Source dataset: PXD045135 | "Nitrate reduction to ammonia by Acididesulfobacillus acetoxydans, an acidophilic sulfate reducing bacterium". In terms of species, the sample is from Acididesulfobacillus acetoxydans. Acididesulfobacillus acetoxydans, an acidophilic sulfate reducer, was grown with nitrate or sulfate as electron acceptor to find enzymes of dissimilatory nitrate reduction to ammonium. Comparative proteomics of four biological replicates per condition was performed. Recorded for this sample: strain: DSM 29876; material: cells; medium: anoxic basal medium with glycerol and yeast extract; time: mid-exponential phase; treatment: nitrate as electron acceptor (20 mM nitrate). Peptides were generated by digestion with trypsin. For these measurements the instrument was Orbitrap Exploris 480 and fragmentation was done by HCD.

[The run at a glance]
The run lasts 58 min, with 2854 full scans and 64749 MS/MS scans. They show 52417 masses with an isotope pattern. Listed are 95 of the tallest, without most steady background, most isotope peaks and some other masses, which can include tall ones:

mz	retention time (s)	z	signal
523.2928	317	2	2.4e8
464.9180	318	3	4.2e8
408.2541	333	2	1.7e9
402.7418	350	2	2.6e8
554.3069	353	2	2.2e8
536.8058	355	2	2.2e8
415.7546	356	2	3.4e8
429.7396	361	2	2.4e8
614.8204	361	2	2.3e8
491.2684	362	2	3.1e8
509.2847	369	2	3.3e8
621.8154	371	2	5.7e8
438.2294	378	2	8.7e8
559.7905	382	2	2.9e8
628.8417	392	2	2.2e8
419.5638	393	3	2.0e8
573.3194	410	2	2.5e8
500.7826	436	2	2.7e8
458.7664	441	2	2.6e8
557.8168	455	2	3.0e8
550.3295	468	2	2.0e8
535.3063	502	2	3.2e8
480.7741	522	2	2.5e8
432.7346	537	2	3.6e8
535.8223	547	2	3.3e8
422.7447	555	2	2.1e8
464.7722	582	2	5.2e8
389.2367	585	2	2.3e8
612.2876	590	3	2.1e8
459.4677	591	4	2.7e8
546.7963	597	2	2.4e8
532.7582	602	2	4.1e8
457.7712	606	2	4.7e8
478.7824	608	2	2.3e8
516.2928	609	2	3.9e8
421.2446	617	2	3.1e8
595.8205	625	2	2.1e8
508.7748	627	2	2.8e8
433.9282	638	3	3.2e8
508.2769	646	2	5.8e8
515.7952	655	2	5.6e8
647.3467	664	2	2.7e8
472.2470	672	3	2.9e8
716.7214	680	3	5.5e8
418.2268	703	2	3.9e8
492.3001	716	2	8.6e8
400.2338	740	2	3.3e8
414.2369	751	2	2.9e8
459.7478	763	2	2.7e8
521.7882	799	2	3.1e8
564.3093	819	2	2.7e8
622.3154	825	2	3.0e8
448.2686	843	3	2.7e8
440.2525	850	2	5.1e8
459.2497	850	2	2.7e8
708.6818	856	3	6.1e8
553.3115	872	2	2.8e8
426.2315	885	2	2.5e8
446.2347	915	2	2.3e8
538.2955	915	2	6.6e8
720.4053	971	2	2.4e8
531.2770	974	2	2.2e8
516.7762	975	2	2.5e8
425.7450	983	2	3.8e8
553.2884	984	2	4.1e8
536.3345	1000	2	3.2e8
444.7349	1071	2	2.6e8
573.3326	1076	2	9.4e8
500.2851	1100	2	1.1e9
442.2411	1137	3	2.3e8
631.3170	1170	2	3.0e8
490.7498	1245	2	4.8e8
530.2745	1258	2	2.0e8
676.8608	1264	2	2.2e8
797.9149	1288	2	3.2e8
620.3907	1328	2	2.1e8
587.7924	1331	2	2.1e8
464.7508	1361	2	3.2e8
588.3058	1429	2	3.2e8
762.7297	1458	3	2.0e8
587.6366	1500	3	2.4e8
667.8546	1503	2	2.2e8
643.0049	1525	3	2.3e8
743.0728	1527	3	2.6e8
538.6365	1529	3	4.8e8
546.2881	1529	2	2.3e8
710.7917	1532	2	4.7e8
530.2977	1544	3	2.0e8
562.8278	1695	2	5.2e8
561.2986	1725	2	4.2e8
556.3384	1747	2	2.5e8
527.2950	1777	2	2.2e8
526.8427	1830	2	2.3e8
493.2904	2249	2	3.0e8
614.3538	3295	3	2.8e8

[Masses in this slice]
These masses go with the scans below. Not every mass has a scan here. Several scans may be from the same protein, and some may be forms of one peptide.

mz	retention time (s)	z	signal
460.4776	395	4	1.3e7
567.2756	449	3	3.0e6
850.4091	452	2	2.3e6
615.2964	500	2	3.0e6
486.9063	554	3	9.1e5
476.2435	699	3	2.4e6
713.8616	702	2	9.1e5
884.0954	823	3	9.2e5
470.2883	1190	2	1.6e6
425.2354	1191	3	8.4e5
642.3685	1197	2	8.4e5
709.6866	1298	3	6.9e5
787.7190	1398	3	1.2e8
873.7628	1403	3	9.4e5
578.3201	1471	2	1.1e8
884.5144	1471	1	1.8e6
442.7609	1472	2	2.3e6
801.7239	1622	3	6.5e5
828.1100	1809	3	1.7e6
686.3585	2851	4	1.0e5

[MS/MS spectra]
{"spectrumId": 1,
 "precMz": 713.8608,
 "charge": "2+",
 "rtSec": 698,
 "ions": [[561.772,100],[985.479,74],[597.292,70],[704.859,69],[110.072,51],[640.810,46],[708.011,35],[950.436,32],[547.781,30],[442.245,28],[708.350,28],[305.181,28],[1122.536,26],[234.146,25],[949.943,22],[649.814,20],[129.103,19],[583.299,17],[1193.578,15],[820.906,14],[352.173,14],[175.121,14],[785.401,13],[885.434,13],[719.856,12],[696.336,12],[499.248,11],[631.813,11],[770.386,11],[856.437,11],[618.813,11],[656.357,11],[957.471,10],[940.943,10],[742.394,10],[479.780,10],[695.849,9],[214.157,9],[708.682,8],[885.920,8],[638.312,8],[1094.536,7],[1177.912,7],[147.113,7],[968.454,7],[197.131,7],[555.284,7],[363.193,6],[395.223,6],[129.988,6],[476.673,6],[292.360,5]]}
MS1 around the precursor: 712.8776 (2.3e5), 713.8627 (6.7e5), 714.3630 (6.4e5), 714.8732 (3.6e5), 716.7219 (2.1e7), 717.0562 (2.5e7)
Fragment matches:
y1 147.113
y2 234.146
y3 305.181
y4 442.245
b5 656.357
b6 785.401
b7 856.437
b8 985.479
b9 1122.536
b9++ 561.772
b10 1193.578
b10++ 597.292
b11++ 640.810
y1-H2O 129.103
b8-NH3 968.454
b11-H2O++ 631.813
p-H2O++ 704.859
H immonium 110.072
Peptide call: RIAWEEAEHASK (prob. 99%)
Protein: Ferritin- like diiron domain protein (DEACI_0288, A0A8S0WDX7)

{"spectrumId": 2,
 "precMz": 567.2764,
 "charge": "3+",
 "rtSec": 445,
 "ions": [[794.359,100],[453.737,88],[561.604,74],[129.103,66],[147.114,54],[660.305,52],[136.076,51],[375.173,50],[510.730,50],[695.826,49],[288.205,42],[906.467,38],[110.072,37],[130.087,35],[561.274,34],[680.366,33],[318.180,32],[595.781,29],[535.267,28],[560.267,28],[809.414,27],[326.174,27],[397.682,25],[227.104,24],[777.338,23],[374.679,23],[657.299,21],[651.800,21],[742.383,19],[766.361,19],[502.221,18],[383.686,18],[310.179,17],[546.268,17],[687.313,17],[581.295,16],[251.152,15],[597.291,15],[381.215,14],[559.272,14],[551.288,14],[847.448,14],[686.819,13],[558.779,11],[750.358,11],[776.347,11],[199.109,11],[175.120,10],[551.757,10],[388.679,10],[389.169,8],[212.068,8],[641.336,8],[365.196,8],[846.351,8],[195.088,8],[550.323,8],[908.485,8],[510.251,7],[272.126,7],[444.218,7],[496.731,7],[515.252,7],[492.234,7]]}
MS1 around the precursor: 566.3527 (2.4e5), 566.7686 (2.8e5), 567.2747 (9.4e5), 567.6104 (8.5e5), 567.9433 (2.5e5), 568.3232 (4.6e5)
Fragment matches:
y1 147.114
y2 310.179
y3 381.215
y4 510.251
y5 581.295
y6 680.366
y7 809.414
y8 906.467
y8++ 453.737
b6 657.299
b7 794.359
b7++ 397.682
b9++ 510.730
b10++ 560.267
b11++ 595.781
b12++ 660.305
b13++ 695.826
y1-H2O 129.103
y1-NH3 130.087
b7-H2O 776.347
b7-NH3 777.338
b7-H2O++ 388.679
b7-NH3++ 389.169
b9-NH3++ 502.221
b10-NH3++ 551.757
b12-NH3++ 651.800
b13-H2O++ 686.819
b13-NH3++ 687.313
a7 766.361
p-H2O+++ 561.274
p-NH3+++ 561.604
GH internal 195.088
PE-CO internal 199.109
PE internal 227.104
AEA internal 272.126
PEV internal 326.174
PEVAEA internal 597.291
H immonium 110.072
Y immonium 136.076
Peptide call: QADREGHPEVAEAYK (prob. 99%)
Protein: Ferritin- like diiron domain protein (DEACI_0288, A0A8S0WDX7)

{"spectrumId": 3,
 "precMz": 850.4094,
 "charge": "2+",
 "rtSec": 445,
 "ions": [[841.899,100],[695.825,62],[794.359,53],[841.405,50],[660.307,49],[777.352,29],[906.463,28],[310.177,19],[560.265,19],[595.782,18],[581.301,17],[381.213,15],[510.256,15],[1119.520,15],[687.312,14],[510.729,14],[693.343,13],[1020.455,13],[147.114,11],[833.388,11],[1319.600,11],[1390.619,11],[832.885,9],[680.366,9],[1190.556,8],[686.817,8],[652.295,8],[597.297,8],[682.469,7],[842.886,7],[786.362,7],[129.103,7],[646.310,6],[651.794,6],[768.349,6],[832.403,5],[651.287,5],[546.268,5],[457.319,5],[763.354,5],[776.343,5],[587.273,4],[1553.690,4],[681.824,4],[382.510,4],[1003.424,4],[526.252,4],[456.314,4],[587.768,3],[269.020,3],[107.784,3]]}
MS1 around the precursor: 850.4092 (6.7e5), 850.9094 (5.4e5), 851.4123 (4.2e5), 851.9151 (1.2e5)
Same neutral mass as scan 2, in a different charge state and at about the same time. Recurring here: scan 2's b13++, y1, y2, y3, y4, y5, y6 and y8.
Fragment matches:
y1 147.114
y2 310.177
y3 381.213
y4 510.256
y5 581.301
y6 680.366
y8 906.463
y12++ 693.343
y14++ 786.362
b7 794.359
b9 1020.455
b9++ 510.729
b10 1119.520
b10++ 560.265
b11 1190.556
b11++ 595.782
b12 1319.600
b12++ 660.307
b13 1390.619
b13++ 695.825
b14 1553.690
b14++ 777.352
y1-H2O 129.103
b7-H2O 776.343
b9-NH3 1003.424
b11-NH3++ 587.273
b12-H2O++ 651.287
b12-NH3++ 651.794
b13-H2O++ 686.817
b13-NH3++ 687.312
b14-H2O++ 768.349
p-H2O++ 841.405
p-NH3++ 841.899
PEVAE internal 526.252
b12-NH3++ isotope 652.295
Peptide call: QADREGHPEVAEAYK (prob. 99%)
Protein: Ferritin- like diiron domain protein (DEACI_0288, A0A8S0WDX7)

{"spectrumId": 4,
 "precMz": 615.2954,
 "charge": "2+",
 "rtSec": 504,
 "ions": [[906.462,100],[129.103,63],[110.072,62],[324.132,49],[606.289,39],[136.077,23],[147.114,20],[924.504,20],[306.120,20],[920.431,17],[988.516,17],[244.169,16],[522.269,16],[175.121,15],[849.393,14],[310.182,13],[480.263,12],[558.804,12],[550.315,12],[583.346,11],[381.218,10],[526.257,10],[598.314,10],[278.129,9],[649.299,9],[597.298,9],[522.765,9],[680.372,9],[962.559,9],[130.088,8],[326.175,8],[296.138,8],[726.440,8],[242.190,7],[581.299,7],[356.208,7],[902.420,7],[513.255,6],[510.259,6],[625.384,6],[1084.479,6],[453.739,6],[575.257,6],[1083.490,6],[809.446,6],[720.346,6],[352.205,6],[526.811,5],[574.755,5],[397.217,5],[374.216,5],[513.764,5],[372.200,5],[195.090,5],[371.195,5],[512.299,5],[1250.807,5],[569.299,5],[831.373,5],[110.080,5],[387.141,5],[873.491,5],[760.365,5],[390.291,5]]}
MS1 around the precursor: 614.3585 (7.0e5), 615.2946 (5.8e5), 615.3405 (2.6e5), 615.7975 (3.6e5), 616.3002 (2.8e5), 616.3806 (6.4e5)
Relative to scan 3, this peptide measures about 470.23 Da lighter. Recurring here: that scan's y1, y2, y3, y4, y5, y6 and y8. Moved by the same mass: that scan's b7 to 324.132 (b3 here), b10 to 649.299 (b6 here).
Fragment matches:
y1 147.114
y2 310.182
y3 381.218
y4 510.259
y5 581.299
y6 680.372
y8 906.462
y8++ 453.739
y9++ 522.269
b3 324.132
b6 649.299
b7 720.346
b8 849.393
b9 920.431
b10 1083.490
y1-H2O 129.103
y1-NH3 130.088
y9-H2O++ 513.255
y9-NH3++ 513.764
b3-H2O 306.120
b8-H2O 831.373
b9-H2O 902.420
a3 296.138
p-H2O++ 606.289
GH internal 195.090
PEV internal 326.175
VAEA internal 371.195
PEVAE internal 526.257
PEVAEA internal 597.298
H immonium 110.072
Y immonium 136.077
Peptide call: EGHPEVAEAYK (prob. 99%)
Protein: Ferritin- like diiron domain protein (DEACI_0288, A0A8S0WDX7)

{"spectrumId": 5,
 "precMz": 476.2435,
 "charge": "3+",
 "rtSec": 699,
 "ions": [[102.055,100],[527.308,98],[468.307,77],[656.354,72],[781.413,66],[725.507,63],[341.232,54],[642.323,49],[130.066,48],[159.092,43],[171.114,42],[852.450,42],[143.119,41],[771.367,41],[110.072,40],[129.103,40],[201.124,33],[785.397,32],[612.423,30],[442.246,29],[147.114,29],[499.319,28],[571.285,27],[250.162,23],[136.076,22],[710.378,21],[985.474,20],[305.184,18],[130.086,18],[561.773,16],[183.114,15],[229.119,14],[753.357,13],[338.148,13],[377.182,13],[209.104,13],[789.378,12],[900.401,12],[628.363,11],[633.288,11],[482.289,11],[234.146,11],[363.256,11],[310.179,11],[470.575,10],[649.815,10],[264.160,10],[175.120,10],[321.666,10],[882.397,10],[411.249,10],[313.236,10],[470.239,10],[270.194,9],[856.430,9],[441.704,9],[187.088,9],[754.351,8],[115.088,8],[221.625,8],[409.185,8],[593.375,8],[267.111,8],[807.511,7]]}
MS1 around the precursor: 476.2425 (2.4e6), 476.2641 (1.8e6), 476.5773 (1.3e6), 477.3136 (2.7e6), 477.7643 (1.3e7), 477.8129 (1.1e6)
Same neutral mass as scan 1, in a different charge state and at about the same time. Shared peaks include scan 1's b6, b7, b8, b9++, y1, y2, y3 and y4.
Fragment matches:
y1 147.114
y2 234.146
y3 305.184
y4 442.246
y4++ 221.625
y5 571.285
y6 642.323
y6++ 321.666
y7 771.367
y8 900.401
b2 270.194
b3 341.232
b4 527.308
b4++ 264.160
b5 656.354
b6 785.397
b7 856.430
b8 985.474
b9++ 561.773
y1-H2O 129.103
y1-NH3 130.086
y7-H2O 753.357
y7-H2O++ 377.182
y8-H2O 882.397
y8-H2O++ 441.704
a3 313.236
a4 499.319
a5 628.363
p-H2O+++ 470.239
HA internal 209.104
EH internal 267.111
AEH internal 338.148
AEHA internal 409.185
E immonium 102.055
H immonium 110.072
W immonium 159.092
p-H2O+++ isotope 470.575
Peptide call: RIAWEEAEHASK (prob. 99%)
Protein: Ferritin- like diiron domain protein (DEACI_0288, A0A8S0WDX7)

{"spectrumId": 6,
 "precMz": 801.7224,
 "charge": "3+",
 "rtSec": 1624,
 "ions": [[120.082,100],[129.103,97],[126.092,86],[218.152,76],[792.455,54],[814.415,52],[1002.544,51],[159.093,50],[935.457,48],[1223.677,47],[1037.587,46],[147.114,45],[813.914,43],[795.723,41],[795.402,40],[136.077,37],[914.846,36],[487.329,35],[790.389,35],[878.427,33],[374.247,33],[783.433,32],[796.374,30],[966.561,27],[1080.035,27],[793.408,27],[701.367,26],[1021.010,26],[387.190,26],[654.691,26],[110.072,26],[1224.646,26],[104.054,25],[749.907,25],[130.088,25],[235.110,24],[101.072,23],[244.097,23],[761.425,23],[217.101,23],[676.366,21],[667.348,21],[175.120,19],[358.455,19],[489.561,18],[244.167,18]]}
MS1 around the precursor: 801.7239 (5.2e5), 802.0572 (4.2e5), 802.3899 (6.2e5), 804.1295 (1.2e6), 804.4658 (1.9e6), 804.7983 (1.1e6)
Fragment matches:
y1 147.114
y2 218.152
y4 374.247
y5 487.329
y5++ 244.167
y10 1037.587
y12++ 676.366
y15++ 813.914
y17++ 935.457
b2 235.110
y1-H2O 129.103
y1-NH3 130.088
b2-H2O 217.101
p-H2O+++ 795.723
NE internal 244.097
SEK(+42.01) internal 387.190
Q immonium 101.072
M immonium 104.054
H immonium 110.072
F immonium 120.082
K(ac)-NH3 immonium 126.092
W immonium 159.093
y15++ isotope 814.415
Peptide call: FSEK(+42.01)NESGMQWADQHVIGVAK (prob. 99%)
Protein: Ferritin- like diiron domain protein (DEACI_0288, A0A8S0WDX7)

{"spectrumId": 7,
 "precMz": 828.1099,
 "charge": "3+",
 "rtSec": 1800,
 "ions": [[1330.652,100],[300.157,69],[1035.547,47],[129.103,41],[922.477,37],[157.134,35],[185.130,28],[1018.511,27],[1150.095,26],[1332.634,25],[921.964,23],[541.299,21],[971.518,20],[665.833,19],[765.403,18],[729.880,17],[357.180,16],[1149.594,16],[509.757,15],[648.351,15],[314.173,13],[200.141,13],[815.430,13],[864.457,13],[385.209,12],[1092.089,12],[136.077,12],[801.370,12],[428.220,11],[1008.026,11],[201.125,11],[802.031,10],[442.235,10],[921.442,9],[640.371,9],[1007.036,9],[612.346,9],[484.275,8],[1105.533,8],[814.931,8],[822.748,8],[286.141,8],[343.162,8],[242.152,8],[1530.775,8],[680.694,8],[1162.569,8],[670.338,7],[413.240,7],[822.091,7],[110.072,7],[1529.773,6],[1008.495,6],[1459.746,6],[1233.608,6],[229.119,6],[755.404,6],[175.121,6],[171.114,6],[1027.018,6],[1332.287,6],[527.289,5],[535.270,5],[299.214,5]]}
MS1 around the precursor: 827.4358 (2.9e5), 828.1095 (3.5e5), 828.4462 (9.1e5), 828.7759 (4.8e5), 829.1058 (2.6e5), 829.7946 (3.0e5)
Fragment matches:
y1 175.121
y5 535.270
y6 648.351
y9 921.442
y10 1018.511
y10++ 509.757
y11 1105.533
y12 1162.569
y13 1233.608
y14 1330.652
y14++ 665.833
y15++ 729.880
y16 1529.773
y16++ 765.403
y17++ 814.931
y18++ 864.457
y19++ 921.964
y20++ 971.518
y21++ 1007.036
y22++ 1035.547
y23++ 1092.089
y24++ 1149.594
b2 185.130
b3 300.157
b4 413.240
b6 541.299
b7 640.371
b8 755.404
y22-NH3++ 1027.018
a2 157.134
p-H2O+++ 822.091
LG internal 171.114
AK internal 200.141
LD-CO internal 201.125
LD internal 229.119
LGA internal 242.152
DLG internal 286.141
VDV internal 314.173
GAVD internal 343.162
DLGA internal 357.180
AVDV internal 385.209
y17++ isotope 815.430
y24++ isotope 1150.095
y16 isotope 1530.775
Peptide call: ALDLGAVDVVAKPAGSPGTDLAAMSR (prob. 99%)
Protein: Protein-glutamate methylesterase/protein-glutamine glutaminase (cheB, A0A8S0X171)

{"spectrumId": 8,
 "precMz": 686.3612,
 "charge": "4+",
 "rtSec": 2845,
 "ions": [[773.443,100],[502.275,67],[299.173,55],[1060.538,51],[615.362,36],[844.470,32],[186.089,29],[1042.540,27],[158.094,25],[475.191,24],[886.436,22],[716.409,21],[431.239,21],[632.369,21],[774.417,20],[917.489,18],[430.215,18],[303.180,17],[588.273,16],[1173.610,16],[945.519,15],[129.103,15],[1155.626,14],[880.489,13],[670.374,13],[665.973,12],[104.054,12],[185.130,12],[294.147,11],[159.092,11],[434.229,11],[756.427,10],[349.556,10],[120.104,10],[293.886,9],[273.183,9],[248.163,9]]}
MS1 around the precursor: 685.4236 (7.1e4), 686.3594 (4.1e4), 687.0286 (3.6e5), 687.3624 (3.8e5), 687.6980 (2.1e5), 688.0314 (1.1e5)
Fragment matches:
y2 248.163
y4 434.229
y6 632.369
b2 185.130
y1-H2O 129.103
y16-H2O++ 844.470
y17-NH3++ 880.489
W immonium 159.092
Peptide call: IAWEEAEHASKFAELLGEVVVADTK (prob. 60%)
Protein: Ferritin- like diiron domain protein (DEACI_0288, A0A8S0WDX7), if the peptide is right
Another precursor seems to contribute: NAIMIDDIIDTAGTIAQGAR (3+, m/z 687.03): b2 186.089, b3 299.173, y3 303.180, b4 430.215, y4 431.239, y5 502.275, y6 615.362, y7 716.409, y10 945.519

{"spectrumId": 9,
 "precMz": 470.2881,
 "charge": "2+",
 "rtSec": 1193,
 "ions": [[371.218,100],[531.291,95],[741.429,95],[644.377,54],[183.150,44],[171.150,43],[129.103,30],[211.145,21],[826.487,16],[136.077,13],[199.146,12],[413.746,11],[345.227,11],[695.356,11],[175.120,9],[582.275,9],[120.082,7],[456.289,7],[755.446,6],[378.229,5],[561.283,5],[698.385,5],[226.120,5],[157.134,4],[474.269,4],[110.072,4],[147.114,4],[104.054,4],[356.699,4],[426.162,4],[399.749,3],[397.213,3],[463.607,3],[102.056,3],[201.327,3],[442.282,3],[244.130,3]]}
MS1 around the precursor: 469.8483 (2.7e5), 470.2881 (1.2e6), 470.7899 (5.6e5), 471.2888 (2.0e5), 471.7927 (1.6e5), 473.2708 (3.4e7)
Fragment matches:
y1 175.120
y3 345.227
y4 474.269
y5 531.291
y6 644.377
y7 741.429
y7++ 371.218
b2 199.146
a2 171.150
PL-CO internal 183.150
PL internal 211.145
PLGE internal 397.213
E immonium 102.056
Peptide call: VVPLGEIGR (prob. 99%)
Protein: Protein-glutamate methylesterase/protein-glutamine glutaminase (cheB, A0A8S0X171)

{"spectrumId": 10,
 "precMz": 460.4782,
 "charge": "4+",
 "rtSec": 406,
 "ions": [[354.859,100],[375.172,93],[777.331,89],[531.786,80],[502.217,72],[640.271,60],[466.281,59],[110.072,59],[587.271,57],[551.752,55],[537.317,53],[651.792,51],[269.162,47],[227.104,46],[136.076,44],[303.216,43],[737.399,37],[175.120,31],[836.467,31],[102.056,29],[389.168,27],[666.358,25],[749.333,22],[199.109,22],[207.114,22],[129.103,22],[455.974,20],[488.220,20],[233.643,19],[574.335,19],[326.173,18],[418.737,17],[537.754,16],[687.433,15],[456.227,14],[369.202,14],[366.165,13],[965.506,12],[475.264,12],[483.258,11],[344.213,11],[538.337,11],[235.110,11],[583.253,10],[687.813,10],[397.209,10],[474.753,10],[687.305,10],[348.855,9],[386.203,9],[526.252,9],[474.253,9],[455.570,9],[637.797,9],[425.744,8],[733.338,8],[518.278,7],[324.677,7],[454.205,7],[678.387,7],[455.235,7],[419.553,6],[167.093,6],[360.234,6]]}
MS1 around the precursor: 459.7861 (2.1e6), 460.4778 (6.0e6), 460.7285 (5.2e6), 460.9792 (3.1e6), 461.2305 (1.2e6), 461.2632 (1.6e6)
Fragment matches:
y1 175.120
y2 303.216
y3 466.281
y3++ 233.643
y4 537.317
y4++ 269.162
y5 666.358
y6 737.399
y6++ 369.202
y7 836.467
y7++ 418.737
y8 965.506
y8++ 483.258
y9++ 531.786
y9+++ 354.859
y11+++ 419.553
y13++++ 386.203
b4 454.205
b5 583.253
b6 640.271
b7 777.331
b7++ 389.168
b9++ 502.217
b10++ 551.752
b11++ 587.271
b12++ 651.792
b13++ 687.305
y5-H2O++ 324.677
y8-H2O++ 474.253
a7 749.333
p-H2O++++ 455.974
PE-CO internal 199.109
AY-CO internal 207.114
PE internal 227.104
AY internal 235.110
PEV internal 326.173
PEVA internal 397.209
PEVAE internal 526.252
E immonium 102.056
H immonium 110.072
Y immonium 136.076
p-H2O++++ isotope 456.227
y8-H2O++ isotope 474.753
b13++ isotope 687.813
Peptide call: (-17.03)-QADREGHPEVAEAYKR (prob. 99%)
Protein: Ferritin- like diiron domain protein (DEACI_0288, A0A8S0WDX7)

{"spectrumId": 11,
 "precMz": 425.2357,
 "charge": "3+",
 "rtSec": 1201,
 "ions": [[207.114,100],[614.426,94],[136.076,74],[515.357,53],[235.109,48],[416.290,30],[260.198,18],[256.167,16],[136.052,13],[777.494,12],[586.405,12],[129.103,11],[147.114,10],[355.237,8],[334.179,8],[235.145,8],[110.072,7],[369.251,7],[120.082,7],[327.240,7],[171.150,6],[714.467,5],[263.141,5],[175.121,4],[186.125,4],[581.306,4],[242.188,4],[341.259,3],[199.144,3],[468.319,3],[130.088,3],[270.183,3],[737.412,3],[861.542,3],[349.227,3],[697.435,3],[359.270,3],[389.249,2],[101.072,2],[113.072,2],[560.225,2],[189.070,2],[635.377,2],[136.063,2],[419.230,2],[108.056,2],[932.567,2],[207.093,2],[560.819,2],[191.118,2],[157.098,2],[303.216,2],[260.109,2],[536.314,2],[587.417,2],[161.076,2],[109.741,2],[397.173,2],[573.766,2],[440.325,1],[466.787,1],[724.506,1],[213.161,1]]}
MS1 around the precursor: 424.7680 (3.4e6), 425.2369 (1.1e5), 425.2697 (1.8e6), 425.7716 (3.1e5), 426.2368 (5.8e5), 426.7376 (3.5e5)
Fragment matches:
y1 175.121
y2 303.216
y5 586.405
y6 714.467
y7 861.542
y8 932.567
y8++ 466.787
b5 560.225
y6-NH3 697.435
y6-NH3++ 349.227
p-H2O+++ 419.230
Q immonium 101.072
H immonium 110.072
F immonium 120.082
Peptide call: HGM(+15.99)AFQGLLKR (prob. 90%)
Protein: Ferritin- like diiron domain protein (DEACI_0288, A0A8S0WDX7)
Another precursor seems to contribute: AYVVGVLK (2+, m/z 424.77): y1 147.114, b2 235.109, y2 260.198, b3 334.179, y3 359.270, y4 416.290, y5 515.357, y6 614.426, y7 777.494

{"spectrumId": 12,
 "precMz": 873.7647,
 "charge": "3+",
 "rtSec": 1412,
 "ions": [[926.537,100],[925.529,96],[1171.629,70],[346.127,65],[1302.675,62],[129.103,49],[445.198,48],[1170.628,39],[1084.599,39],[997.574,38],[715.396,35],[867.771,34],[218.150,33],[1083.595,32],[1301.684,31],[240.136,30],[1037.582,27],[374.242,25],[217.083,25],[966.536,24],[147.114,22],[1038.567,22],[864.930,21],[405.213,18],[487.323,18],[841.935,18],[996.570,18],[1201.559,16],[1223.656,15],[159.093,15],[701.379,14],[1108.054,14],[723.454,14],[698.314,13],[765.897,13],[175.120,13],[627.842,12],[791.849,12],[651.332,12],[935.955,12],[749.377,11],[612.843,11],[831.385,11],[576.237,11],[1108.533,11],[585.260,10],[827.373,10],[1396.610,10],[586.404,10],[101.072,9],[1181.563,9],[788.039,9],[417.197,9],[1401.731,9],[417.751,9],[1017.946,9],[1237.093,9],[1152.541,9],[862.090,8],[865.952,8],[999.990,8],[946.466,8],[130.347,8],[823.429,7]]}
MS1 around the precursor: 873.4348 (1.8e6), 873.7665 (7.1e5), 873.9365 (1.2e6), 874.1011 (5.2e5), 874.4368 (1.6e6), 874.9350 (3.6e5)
Compared with scan 6, the neutral mass is about 216.13 Da heavier. The peaks in common include scan 6's y1, y2, y4, y5 and y10.
Fragment matches:
y1 147.114
y2 218.150
y4 374.242
y5 487.323
y6 586.404
y7 723.454
y9 966.536
y10 1037.582
y11 1223.656
y17++ 935.955
y18++ 999.990
y21++ 1181.563
b3 405.213
b6 749.377
b12 1396.610
b13++ 791.849
b14++ 827.373
b21++ 1201.559
b22++ 1237.093
y1-H2O 129.103
y8-NH3++ 417.751
b2-H2O 240.136
Q immonium 101.072
W immonium 159.093
Peptide call: EKFSEKN(+0.98)ESGMQWADQHVIGVAK (prob. 70%); or EKFSEKNESGMQ(+0.98)WADQHVIGVAK (prob. 25%)
Too few site-determining ions to place the modification firmly.
Protein: Ferritin- like diiron domain protein (DEACI_0288, A0A8S0WDX7)

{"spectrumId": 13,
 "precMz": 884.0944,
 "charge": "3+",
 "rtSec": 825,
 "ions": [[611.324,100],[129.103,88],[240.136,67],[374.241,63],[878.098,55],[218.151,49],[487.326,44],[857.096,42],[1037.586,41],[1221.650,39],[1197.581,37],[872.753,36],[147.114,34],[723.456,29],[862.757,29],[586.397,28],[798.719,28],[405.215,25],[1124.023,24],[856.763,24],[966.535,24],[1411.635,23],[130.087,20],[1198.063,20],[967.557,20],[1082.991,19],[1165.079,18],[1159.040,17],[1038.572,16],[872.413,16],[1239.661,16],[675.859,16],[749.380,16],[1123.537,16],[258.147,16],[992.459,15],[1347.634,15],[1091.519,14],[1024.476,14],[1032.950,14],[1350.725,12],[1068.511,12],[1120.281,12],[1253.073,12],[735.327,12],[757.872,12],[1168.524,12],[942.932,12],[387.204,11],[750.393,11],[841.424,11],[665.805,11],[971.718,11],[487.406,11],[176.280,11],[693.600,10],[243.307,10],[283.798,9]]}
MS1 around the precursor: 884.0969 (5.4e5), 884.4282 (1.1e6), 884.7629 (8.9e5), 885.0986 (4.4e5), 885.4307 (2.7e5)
Compared with scan 6, the neutral mass is about 247.12 Da heavier. The peaks in common include that scan's y1, y2, y4, y5 and y10.
Fragment matches:
y1 147.114
y2 218.151
y4 374.241
y5 487.326
y6 586.397
y7 723.456
y9 966.535
y10 1037.586
y11 1239.661
y13++ 757.872
y20++ 1123.537
b2 258.147
b3 405.215
b6 749.380
b8 992.459
b12 1411.635
b17++ 1032.950
y1-H2O 129.103
y1-NH3 130.087
y11-H2O 1221.650
y11-H2O++ 611.324
y12-NH3++ 675.859
y17-NH3++ 942.932
b2-H2O 240.136
b3-H2O 387.204
b12-CH4SO 1347.634
b20-NH3++ 1159.040
p-H2O+++ 878.098
Peptide call: EKFSEKNESGM(+15.99)QW(+15.99)ADQHVIGVAK (prob. 90%)
Protein: Ferritin- like diiron domain protein (DEACI_0288, A0A8S0WDX7)

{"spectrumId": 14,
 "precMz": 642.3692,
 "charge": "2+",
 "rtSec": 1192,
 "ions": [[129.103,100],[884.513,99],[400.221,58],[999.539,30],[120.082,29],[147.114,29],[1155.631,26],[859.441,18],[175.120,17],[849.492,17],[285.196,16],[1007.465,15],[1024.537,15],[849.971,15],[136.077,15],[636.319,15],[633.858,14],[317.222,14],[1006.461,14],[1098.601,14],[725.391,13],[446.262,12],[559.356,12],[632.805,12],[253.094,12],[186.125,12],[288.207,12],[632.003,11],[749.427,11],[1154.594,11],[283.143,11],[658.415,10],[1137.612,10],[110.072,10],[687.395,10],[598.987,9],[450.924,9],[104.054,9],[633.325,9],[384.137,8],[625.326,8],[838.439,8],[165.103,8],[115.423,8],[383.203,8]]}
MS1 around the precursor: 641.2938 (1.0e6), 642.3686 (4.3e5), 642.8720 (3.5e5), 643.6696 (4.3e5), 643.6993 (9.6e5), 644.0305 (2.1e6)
Fragment matches:
y1 147.114
y3 317.222
y4 446.262
y5 559.356
y6 658.415
y8 884.513
y9 999.539
y10 1098.601
y11 1155.631
b2 186.125
b3 285.196
b4 400.221
b7 725.391
b10 1024.537
b11 1137.612
y1-H2O 129.103
p-NH3++ 633.858
PEVIEG internal 625.326
Peptide call: KGVDPEVIEGLK (prob. 99%)
Protein: Ferritin- like diiron domain protein (DEACI_0288, A0A8S0WDX7)

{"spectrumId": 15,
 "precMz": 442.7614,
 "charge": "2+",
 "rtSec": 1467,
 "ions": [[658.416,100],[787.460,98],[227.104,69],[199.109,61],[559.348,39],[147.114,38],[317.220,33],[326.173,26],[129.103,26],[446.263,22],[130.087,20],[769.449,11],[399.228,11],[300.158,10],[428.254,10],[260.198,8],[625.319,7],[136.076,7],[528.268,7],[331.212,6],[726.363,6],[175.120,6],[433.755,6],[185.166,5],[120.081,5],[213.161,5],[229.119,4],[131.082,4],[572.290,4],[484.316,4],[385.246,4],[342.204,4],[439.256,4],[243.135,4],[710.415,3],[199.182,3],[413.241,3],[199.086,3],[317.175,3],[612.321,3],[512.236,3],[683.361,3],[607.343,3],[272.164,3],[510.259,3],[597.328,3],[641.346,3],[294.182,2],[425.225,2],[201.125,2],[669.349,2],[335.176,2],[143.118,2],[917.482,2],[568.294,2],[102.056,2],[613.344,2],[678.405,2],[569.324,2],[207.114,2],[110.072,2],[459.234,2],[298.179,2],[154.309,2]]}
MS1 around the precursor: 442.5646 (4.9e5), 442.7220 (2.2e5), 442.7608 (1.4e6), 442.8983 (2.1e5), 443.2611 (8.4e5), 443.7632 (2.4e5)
Against scan 14, the neutral mass is about 399.22 Da lighter. Shared peaks include scan 14's y1, y3, y4, y5 and y6. Shifted by that mass: scan 14's b7 to 326.173 (b3 here), b10 to 625.319 (b6 here).
Fragment matches:
y1 147.114
y2 260.198
y3 317.220
y4 446.263
y5 559.348
y6 658.416
y7 787.460
b2 227.104
b3 326.173
b4 439.256
b6 625.319
y1-H2O 129.103
y1-NH3 130.087
y4-H2O 428.254
y7-H2O 769.449
a2 199.109
a3 298.179
a6 597.328
p-H2O++ 433.755
VI-CO internal 185.166
EV-CO internal 201.125
VI internal 213.161
EV internal 229.119
IE internal 243.135
IEG internal 300.158
EVI internal 342.204
VIEG internal 399.228
IEGL internal 413.241
E immonium 102.056
Peptide call: PEVIEGLK (prob. 99%)
Protein: Ferritin- like diiron domain protein (DEACI_0288, A0A8S0WDX7)

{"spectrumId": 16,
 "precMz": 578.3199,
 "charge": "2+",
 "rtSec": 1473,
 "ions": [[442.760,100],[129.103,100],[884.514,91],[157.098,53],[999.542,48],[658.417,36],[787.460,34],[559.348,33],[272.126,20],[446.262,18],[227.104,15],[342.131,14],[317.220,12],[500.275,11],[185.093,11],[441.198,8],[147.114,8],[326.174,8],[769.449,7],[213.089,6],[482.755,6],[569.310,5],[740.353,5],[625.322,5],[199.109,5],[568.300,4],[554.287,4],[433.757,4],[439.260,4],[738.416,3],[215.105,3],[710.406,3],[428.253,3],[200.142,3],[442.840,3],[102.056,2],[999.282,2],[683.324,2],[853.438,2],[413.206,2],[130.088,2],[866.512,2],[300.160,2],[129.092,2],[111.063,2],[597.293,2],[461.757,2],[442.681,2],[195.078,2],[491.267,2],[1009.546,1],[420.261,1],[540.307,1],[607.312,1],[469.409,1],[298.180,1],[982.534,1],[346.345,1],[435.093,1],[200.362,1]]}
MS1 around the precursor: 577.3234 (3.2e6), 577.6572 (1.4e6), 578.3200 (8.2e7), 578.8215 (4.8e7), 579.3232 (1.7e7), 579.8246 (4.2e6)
Compared with scan 14, the neutral mass is about 128.10 Da lighter. Shared peaks include scan 14's y1, y3, y4, y5, y6, y8 and y9. Moved by the same mass: that scan's b3 to 157.098 (b2 here), b4 to 272.126 (b3 here), b7 to 597.293 (b6 here).
Fragment matches:
y1 147.114
y3 317.220
y4 446.262
y5 559.348
y6 658.417
y7 787.460
y8 884.514
y8++ 442.760
y9 999.542
y9++ 500.275
b2 157.098
b3 272.126
b6 597.293
y1-NH3 130.088
y4-H2O 428.253
y7-H2O 769.449
y8-H2O++ 433.757
y9-H2O++ 491.267
a2 129.103
p-H2O++ 569.310
DP-CO internal 185.093
PE-CO internal 199.109
DP internal 213.089
VD internal 215.105
PE internal 227.104
PEV internal 326.174
DPE internal 342.131
PEVI internal 439.260
VDPE internal 441.198
PEVIE internal 568.300
PEVIEG internal 625.322
E immonium 102.056
Peptide call: GVDPEVIEGLK (prob. 99%)
Protein: Ferritin- like diiron domain protein (DEACI_0288, A0A8S0WDX7)

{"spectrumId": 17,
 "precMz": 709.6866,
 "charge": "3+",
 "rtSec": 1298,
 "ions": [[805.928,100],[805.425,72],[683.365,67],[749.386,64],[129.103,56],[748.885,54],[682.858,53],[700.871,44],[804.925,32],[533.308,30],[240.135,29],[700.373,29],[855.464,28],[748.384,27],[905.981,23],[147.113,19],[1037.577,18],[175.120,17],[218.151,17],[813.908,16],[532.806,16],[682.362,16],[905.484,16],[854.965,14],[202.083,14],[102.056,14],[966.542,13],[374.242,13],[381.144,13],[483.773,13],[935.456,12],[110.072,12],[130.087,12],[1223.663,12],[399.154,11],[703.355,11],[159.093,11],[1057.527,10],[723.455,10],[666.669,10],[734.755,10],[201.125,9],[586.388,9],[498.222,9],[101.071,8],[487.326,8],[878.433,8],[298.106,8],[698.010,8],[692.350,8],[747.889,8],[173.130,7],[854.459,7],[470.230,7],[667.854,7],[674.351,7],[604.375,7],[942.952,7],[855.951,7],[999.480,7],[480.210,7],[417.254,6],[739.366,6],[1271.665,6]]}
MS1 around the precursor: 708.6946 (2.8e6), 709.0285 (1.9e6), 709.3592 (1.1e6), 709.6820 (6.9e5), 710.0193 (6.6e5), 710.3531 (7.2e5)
Relative to scan 6, the neutral mass is about 276.11 Da lighter. Shared peaks include scan 6's y1, y2, y4, y5, y10, y15++ and y17++.
Fragment matches:
y1 147.113
y2 218.151
y4 374.242
y5 487.326
y6 586.388
y7 723.455
y9 966.542
y9++ 483.773
y10 1037.577
y11 1223.663
y15++ 813.908
y16++ 878.433
y17++ 935.456
y18+++ 666.669
y1-H2O 129.103
y1-NH3 130.087
y2-NH3 201.125
y12-NH3++ 667.854
b2-H2O 240.135
a1 102.056
Q immonium 101.071
H immonium 110.072
W immonium 159.093
Peptide call: EKNESGMQWADQHVIGVAK (prob. 99%)
Protein: Ferritin- like diiron domain protein (DEACI_0288, A0A8S0WDX7)

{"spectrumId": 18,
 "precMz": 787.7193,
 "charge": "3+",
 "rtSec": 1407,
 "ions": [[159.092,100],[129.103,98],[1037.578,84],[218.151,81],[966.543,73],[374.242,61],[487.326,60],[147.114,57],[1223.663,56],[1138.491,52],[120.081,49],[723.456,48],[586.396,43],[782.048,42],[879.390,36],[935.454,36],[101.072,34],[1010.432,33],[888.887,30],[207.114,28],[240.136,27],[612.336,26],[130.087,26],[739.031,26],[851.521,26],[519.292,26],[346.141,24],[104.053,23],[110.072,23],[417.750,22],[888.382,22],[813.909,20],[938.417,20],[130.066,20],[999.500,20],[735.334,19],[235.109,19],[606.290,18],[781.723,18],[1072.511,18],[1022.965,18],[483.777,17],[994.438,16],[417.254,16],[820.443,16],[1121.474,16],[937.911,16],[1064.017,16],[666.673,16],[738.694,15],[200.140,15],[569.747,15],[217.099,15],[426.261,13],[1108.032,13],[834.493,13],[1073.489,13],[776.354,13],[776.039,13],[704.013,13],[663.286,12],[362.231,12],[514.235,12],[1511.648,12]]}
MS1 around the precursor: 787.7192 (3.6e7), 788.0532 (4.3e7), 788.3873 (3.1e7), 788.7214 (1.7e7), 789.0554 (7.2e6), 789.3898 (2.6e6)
Against scan 6, the neutral mass is about 42.01 Da lighter. Recurring here: scan 6's b2, y1, y2, y4, y5, y10, y15++ and y17++.
Fragment matches:
y1 147.114
y2 218.151
y4 374.242
y5 487.326
y6 586.396
y7 723.456
y7++ 362.231
y8 851.521
y8++ 426.261
y9 966.543
y9++ 483.777
y10 1037.578
y10++ 519.292
y11 1223.663
y11++ 612.336
y15++ 813.909
y17++ 935.454
y18++ 999.500
y18+++ 666.673
y19++ 1064.017
y20+++ 738.694
b2 235.109
b5 606.290
b6 735.334
b8 879.390
b9 1010.432
b10 1138.491
b10++ 569.747
b15++ 888.382
b16++ 937.911
b18++ 1022.965
b19++ 1072.511
b20++ 1108.032
y1-H2O 129.103
y1-NH3 130.087
y2-H2O 200.140
y8-NH3 834.493
y8-NH3++ 417.750
b2-H2O 217.099
b3-H2O 346.141
b10-NH3 1121.474
a2 207.114
p-H2O+++ 781.723
p-NH3+++ 782.048
Q immonium 101.072
M immonium 104.053
H immonium 110.072
F immonium 120.081
W immonium 159.092
y20+++ isotope 739.031
b15++ isotope 888.887
b16++ isotope 938.417
Peptide call: FSEKNESGMQWADQHVIGVAK (prob. 99%)
Protein: Ferritin- like diiron domain protein (DEACI_0288, A0A8S0WDX7)

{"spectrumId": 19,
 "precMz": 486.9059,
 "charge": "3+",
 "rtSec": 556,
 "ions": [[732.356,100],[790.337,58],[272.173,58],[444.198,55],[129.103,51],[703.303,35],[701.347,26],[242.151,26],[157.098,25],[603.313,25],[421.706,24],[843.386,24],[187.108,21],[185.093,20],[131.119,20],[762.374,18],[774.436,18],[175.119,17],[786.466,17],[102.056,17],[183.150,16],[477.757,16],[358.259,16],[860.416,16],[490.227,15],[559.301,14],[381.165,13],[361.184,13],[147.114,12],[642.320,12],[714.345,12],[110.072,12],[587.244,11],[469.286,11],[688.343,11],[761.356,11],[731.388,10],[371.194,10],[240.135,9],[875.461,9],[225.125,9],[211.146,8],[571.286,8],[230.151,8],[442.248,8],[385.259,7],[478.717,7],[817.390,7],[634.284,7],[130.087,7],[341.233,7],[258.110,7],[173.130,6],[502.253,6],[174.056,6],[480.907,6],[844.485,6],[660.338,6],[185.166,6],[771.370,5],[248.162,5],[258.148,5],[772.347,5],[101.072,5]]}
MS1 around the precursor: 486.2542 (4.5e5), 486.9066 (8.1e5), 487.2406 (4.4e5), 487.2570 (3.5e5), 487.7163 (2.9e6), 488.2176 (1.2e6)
Fragment matches:
y1 147.114
y4 442.248
y5 571.286
y6 642.320
y7 771.370
b3 341.233
b4 559.301
b5 688.343
b6 817.390
y1-H2O 129.103
y1-NH3 130.087
p-H2O+++ 480.907
E immonium 102.056
H immonium 110.072
Peptide call: RIAW(+31.99)EEAEHASK (prob. 40%)
Protein: Ferritin- like diiron domain protein (DEACI_0288, A0A8S0WDX7), if the peptide is right

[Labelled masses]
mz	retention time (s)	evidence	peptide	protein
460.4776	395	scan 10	(-17.03)-QADREGHPEVAEAYKR	Ferritin- like diiron domain protein (A0A8S0WDX7)
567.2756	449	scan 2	QADREGHPEVAEAYK	Ferritin- like diiron domain protein (A0A8S0WDX7)
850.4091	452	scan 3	QADREGHPEVAEAYK	Ferritin- like diiron domain protein (A0A8S0WDX7)
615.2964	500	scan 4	EGHPEVAEAYK	Ferritin- like diiron domain protein (A0A8S0WDX7)
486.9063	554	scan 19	RIAW(+31.99)EEAEHASK (only a guess)	Ferritin- like diiron domain protein (A0A8S0WDX7), if the peptide is right
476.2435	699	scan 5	RIAWEEAEHASK	Ferritin- like diiron domain protein (A0A8S0WDX7)
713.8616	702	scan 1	RIAWEEAEHASK	Ferritin- like diiron domain protein (A0A8S0WDX7)
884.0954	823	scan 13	EKFSEKNESGM(+15.99)QW(+15.99)ADQHVIGVAK	Ferritin- like diiron domain protein (A0A8S0WDX7)
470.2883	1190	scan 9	VVPLGEIGR	cheB
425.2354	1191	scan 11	HGM(+15.99)AFQGLLKR	Ferritin- like diiron domain protein (A0A8S0WDX7)
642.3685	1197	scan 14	KGVDPEVIEGLK	Ferritin- like diiron domain protein (A0A8S0WDX7)
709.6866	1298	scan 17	EKNESGMQWADQHVIGVAK	Ferritin- like diiron domain protein (A0A8S0WDX7)
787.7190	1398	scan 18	FSEKNESGMQWADQHVIGVAK	Ferritin- like diiron domain protein (A0A8S0WDX7)
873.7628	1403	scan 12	EKFSEKN(+0.98)ESGMQWADQHVIGVAK (site uncertain)	Ferritin- like diiron domain protein (A0A8S0WDX7)
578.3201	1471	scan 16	GVDPEVIEGLK	Ferritin- like diiron domain protein (A0A8S0WDX7)
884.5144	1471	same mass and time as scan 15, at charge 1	PEVIEGLK	Ferritin- like diiron domain protein (A0A8S0WDX7)
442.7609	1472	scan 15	PEVIEGLK	Ferritin- like diiron domain protein (A0A8S0WDX7)
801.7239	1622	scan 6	FSEK(+42.01)NESGMQWADQHVIGVAK	Ferritin- like diiron domain protein (A0A8S0WDX7)
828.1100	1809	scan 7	ALDLGAVDVVAKPAGSPGTDLAAMSR	cheB
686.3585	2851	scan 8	IAWEEAEHASKFAELLGEVVVADTK (uncertain)	Ferritin- like diiron domain protein (A0A8S0WDX7), if the peptide is right

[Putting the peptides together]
- Scans 1, 2, 3, 4, 5, 6, 10, 11, 12, 13, 14, 15, 16, 17 and 18: 11 peptides of Ferritin- like diiron domain protein (DEACI_0288, A0A8S0WDX7). These scans cover residues 30-63, 82-108 and 168-178 of its 180 residues. Scans 8 and 19 may belong here too.
- Scans 7 and 9: 2 peptides of Protein-glutamate methylesterase/protein-glutamine glutaminase (cheB, A0A8S0X171). These scans cover residues 100-125 and 379-387 of its 396 residues.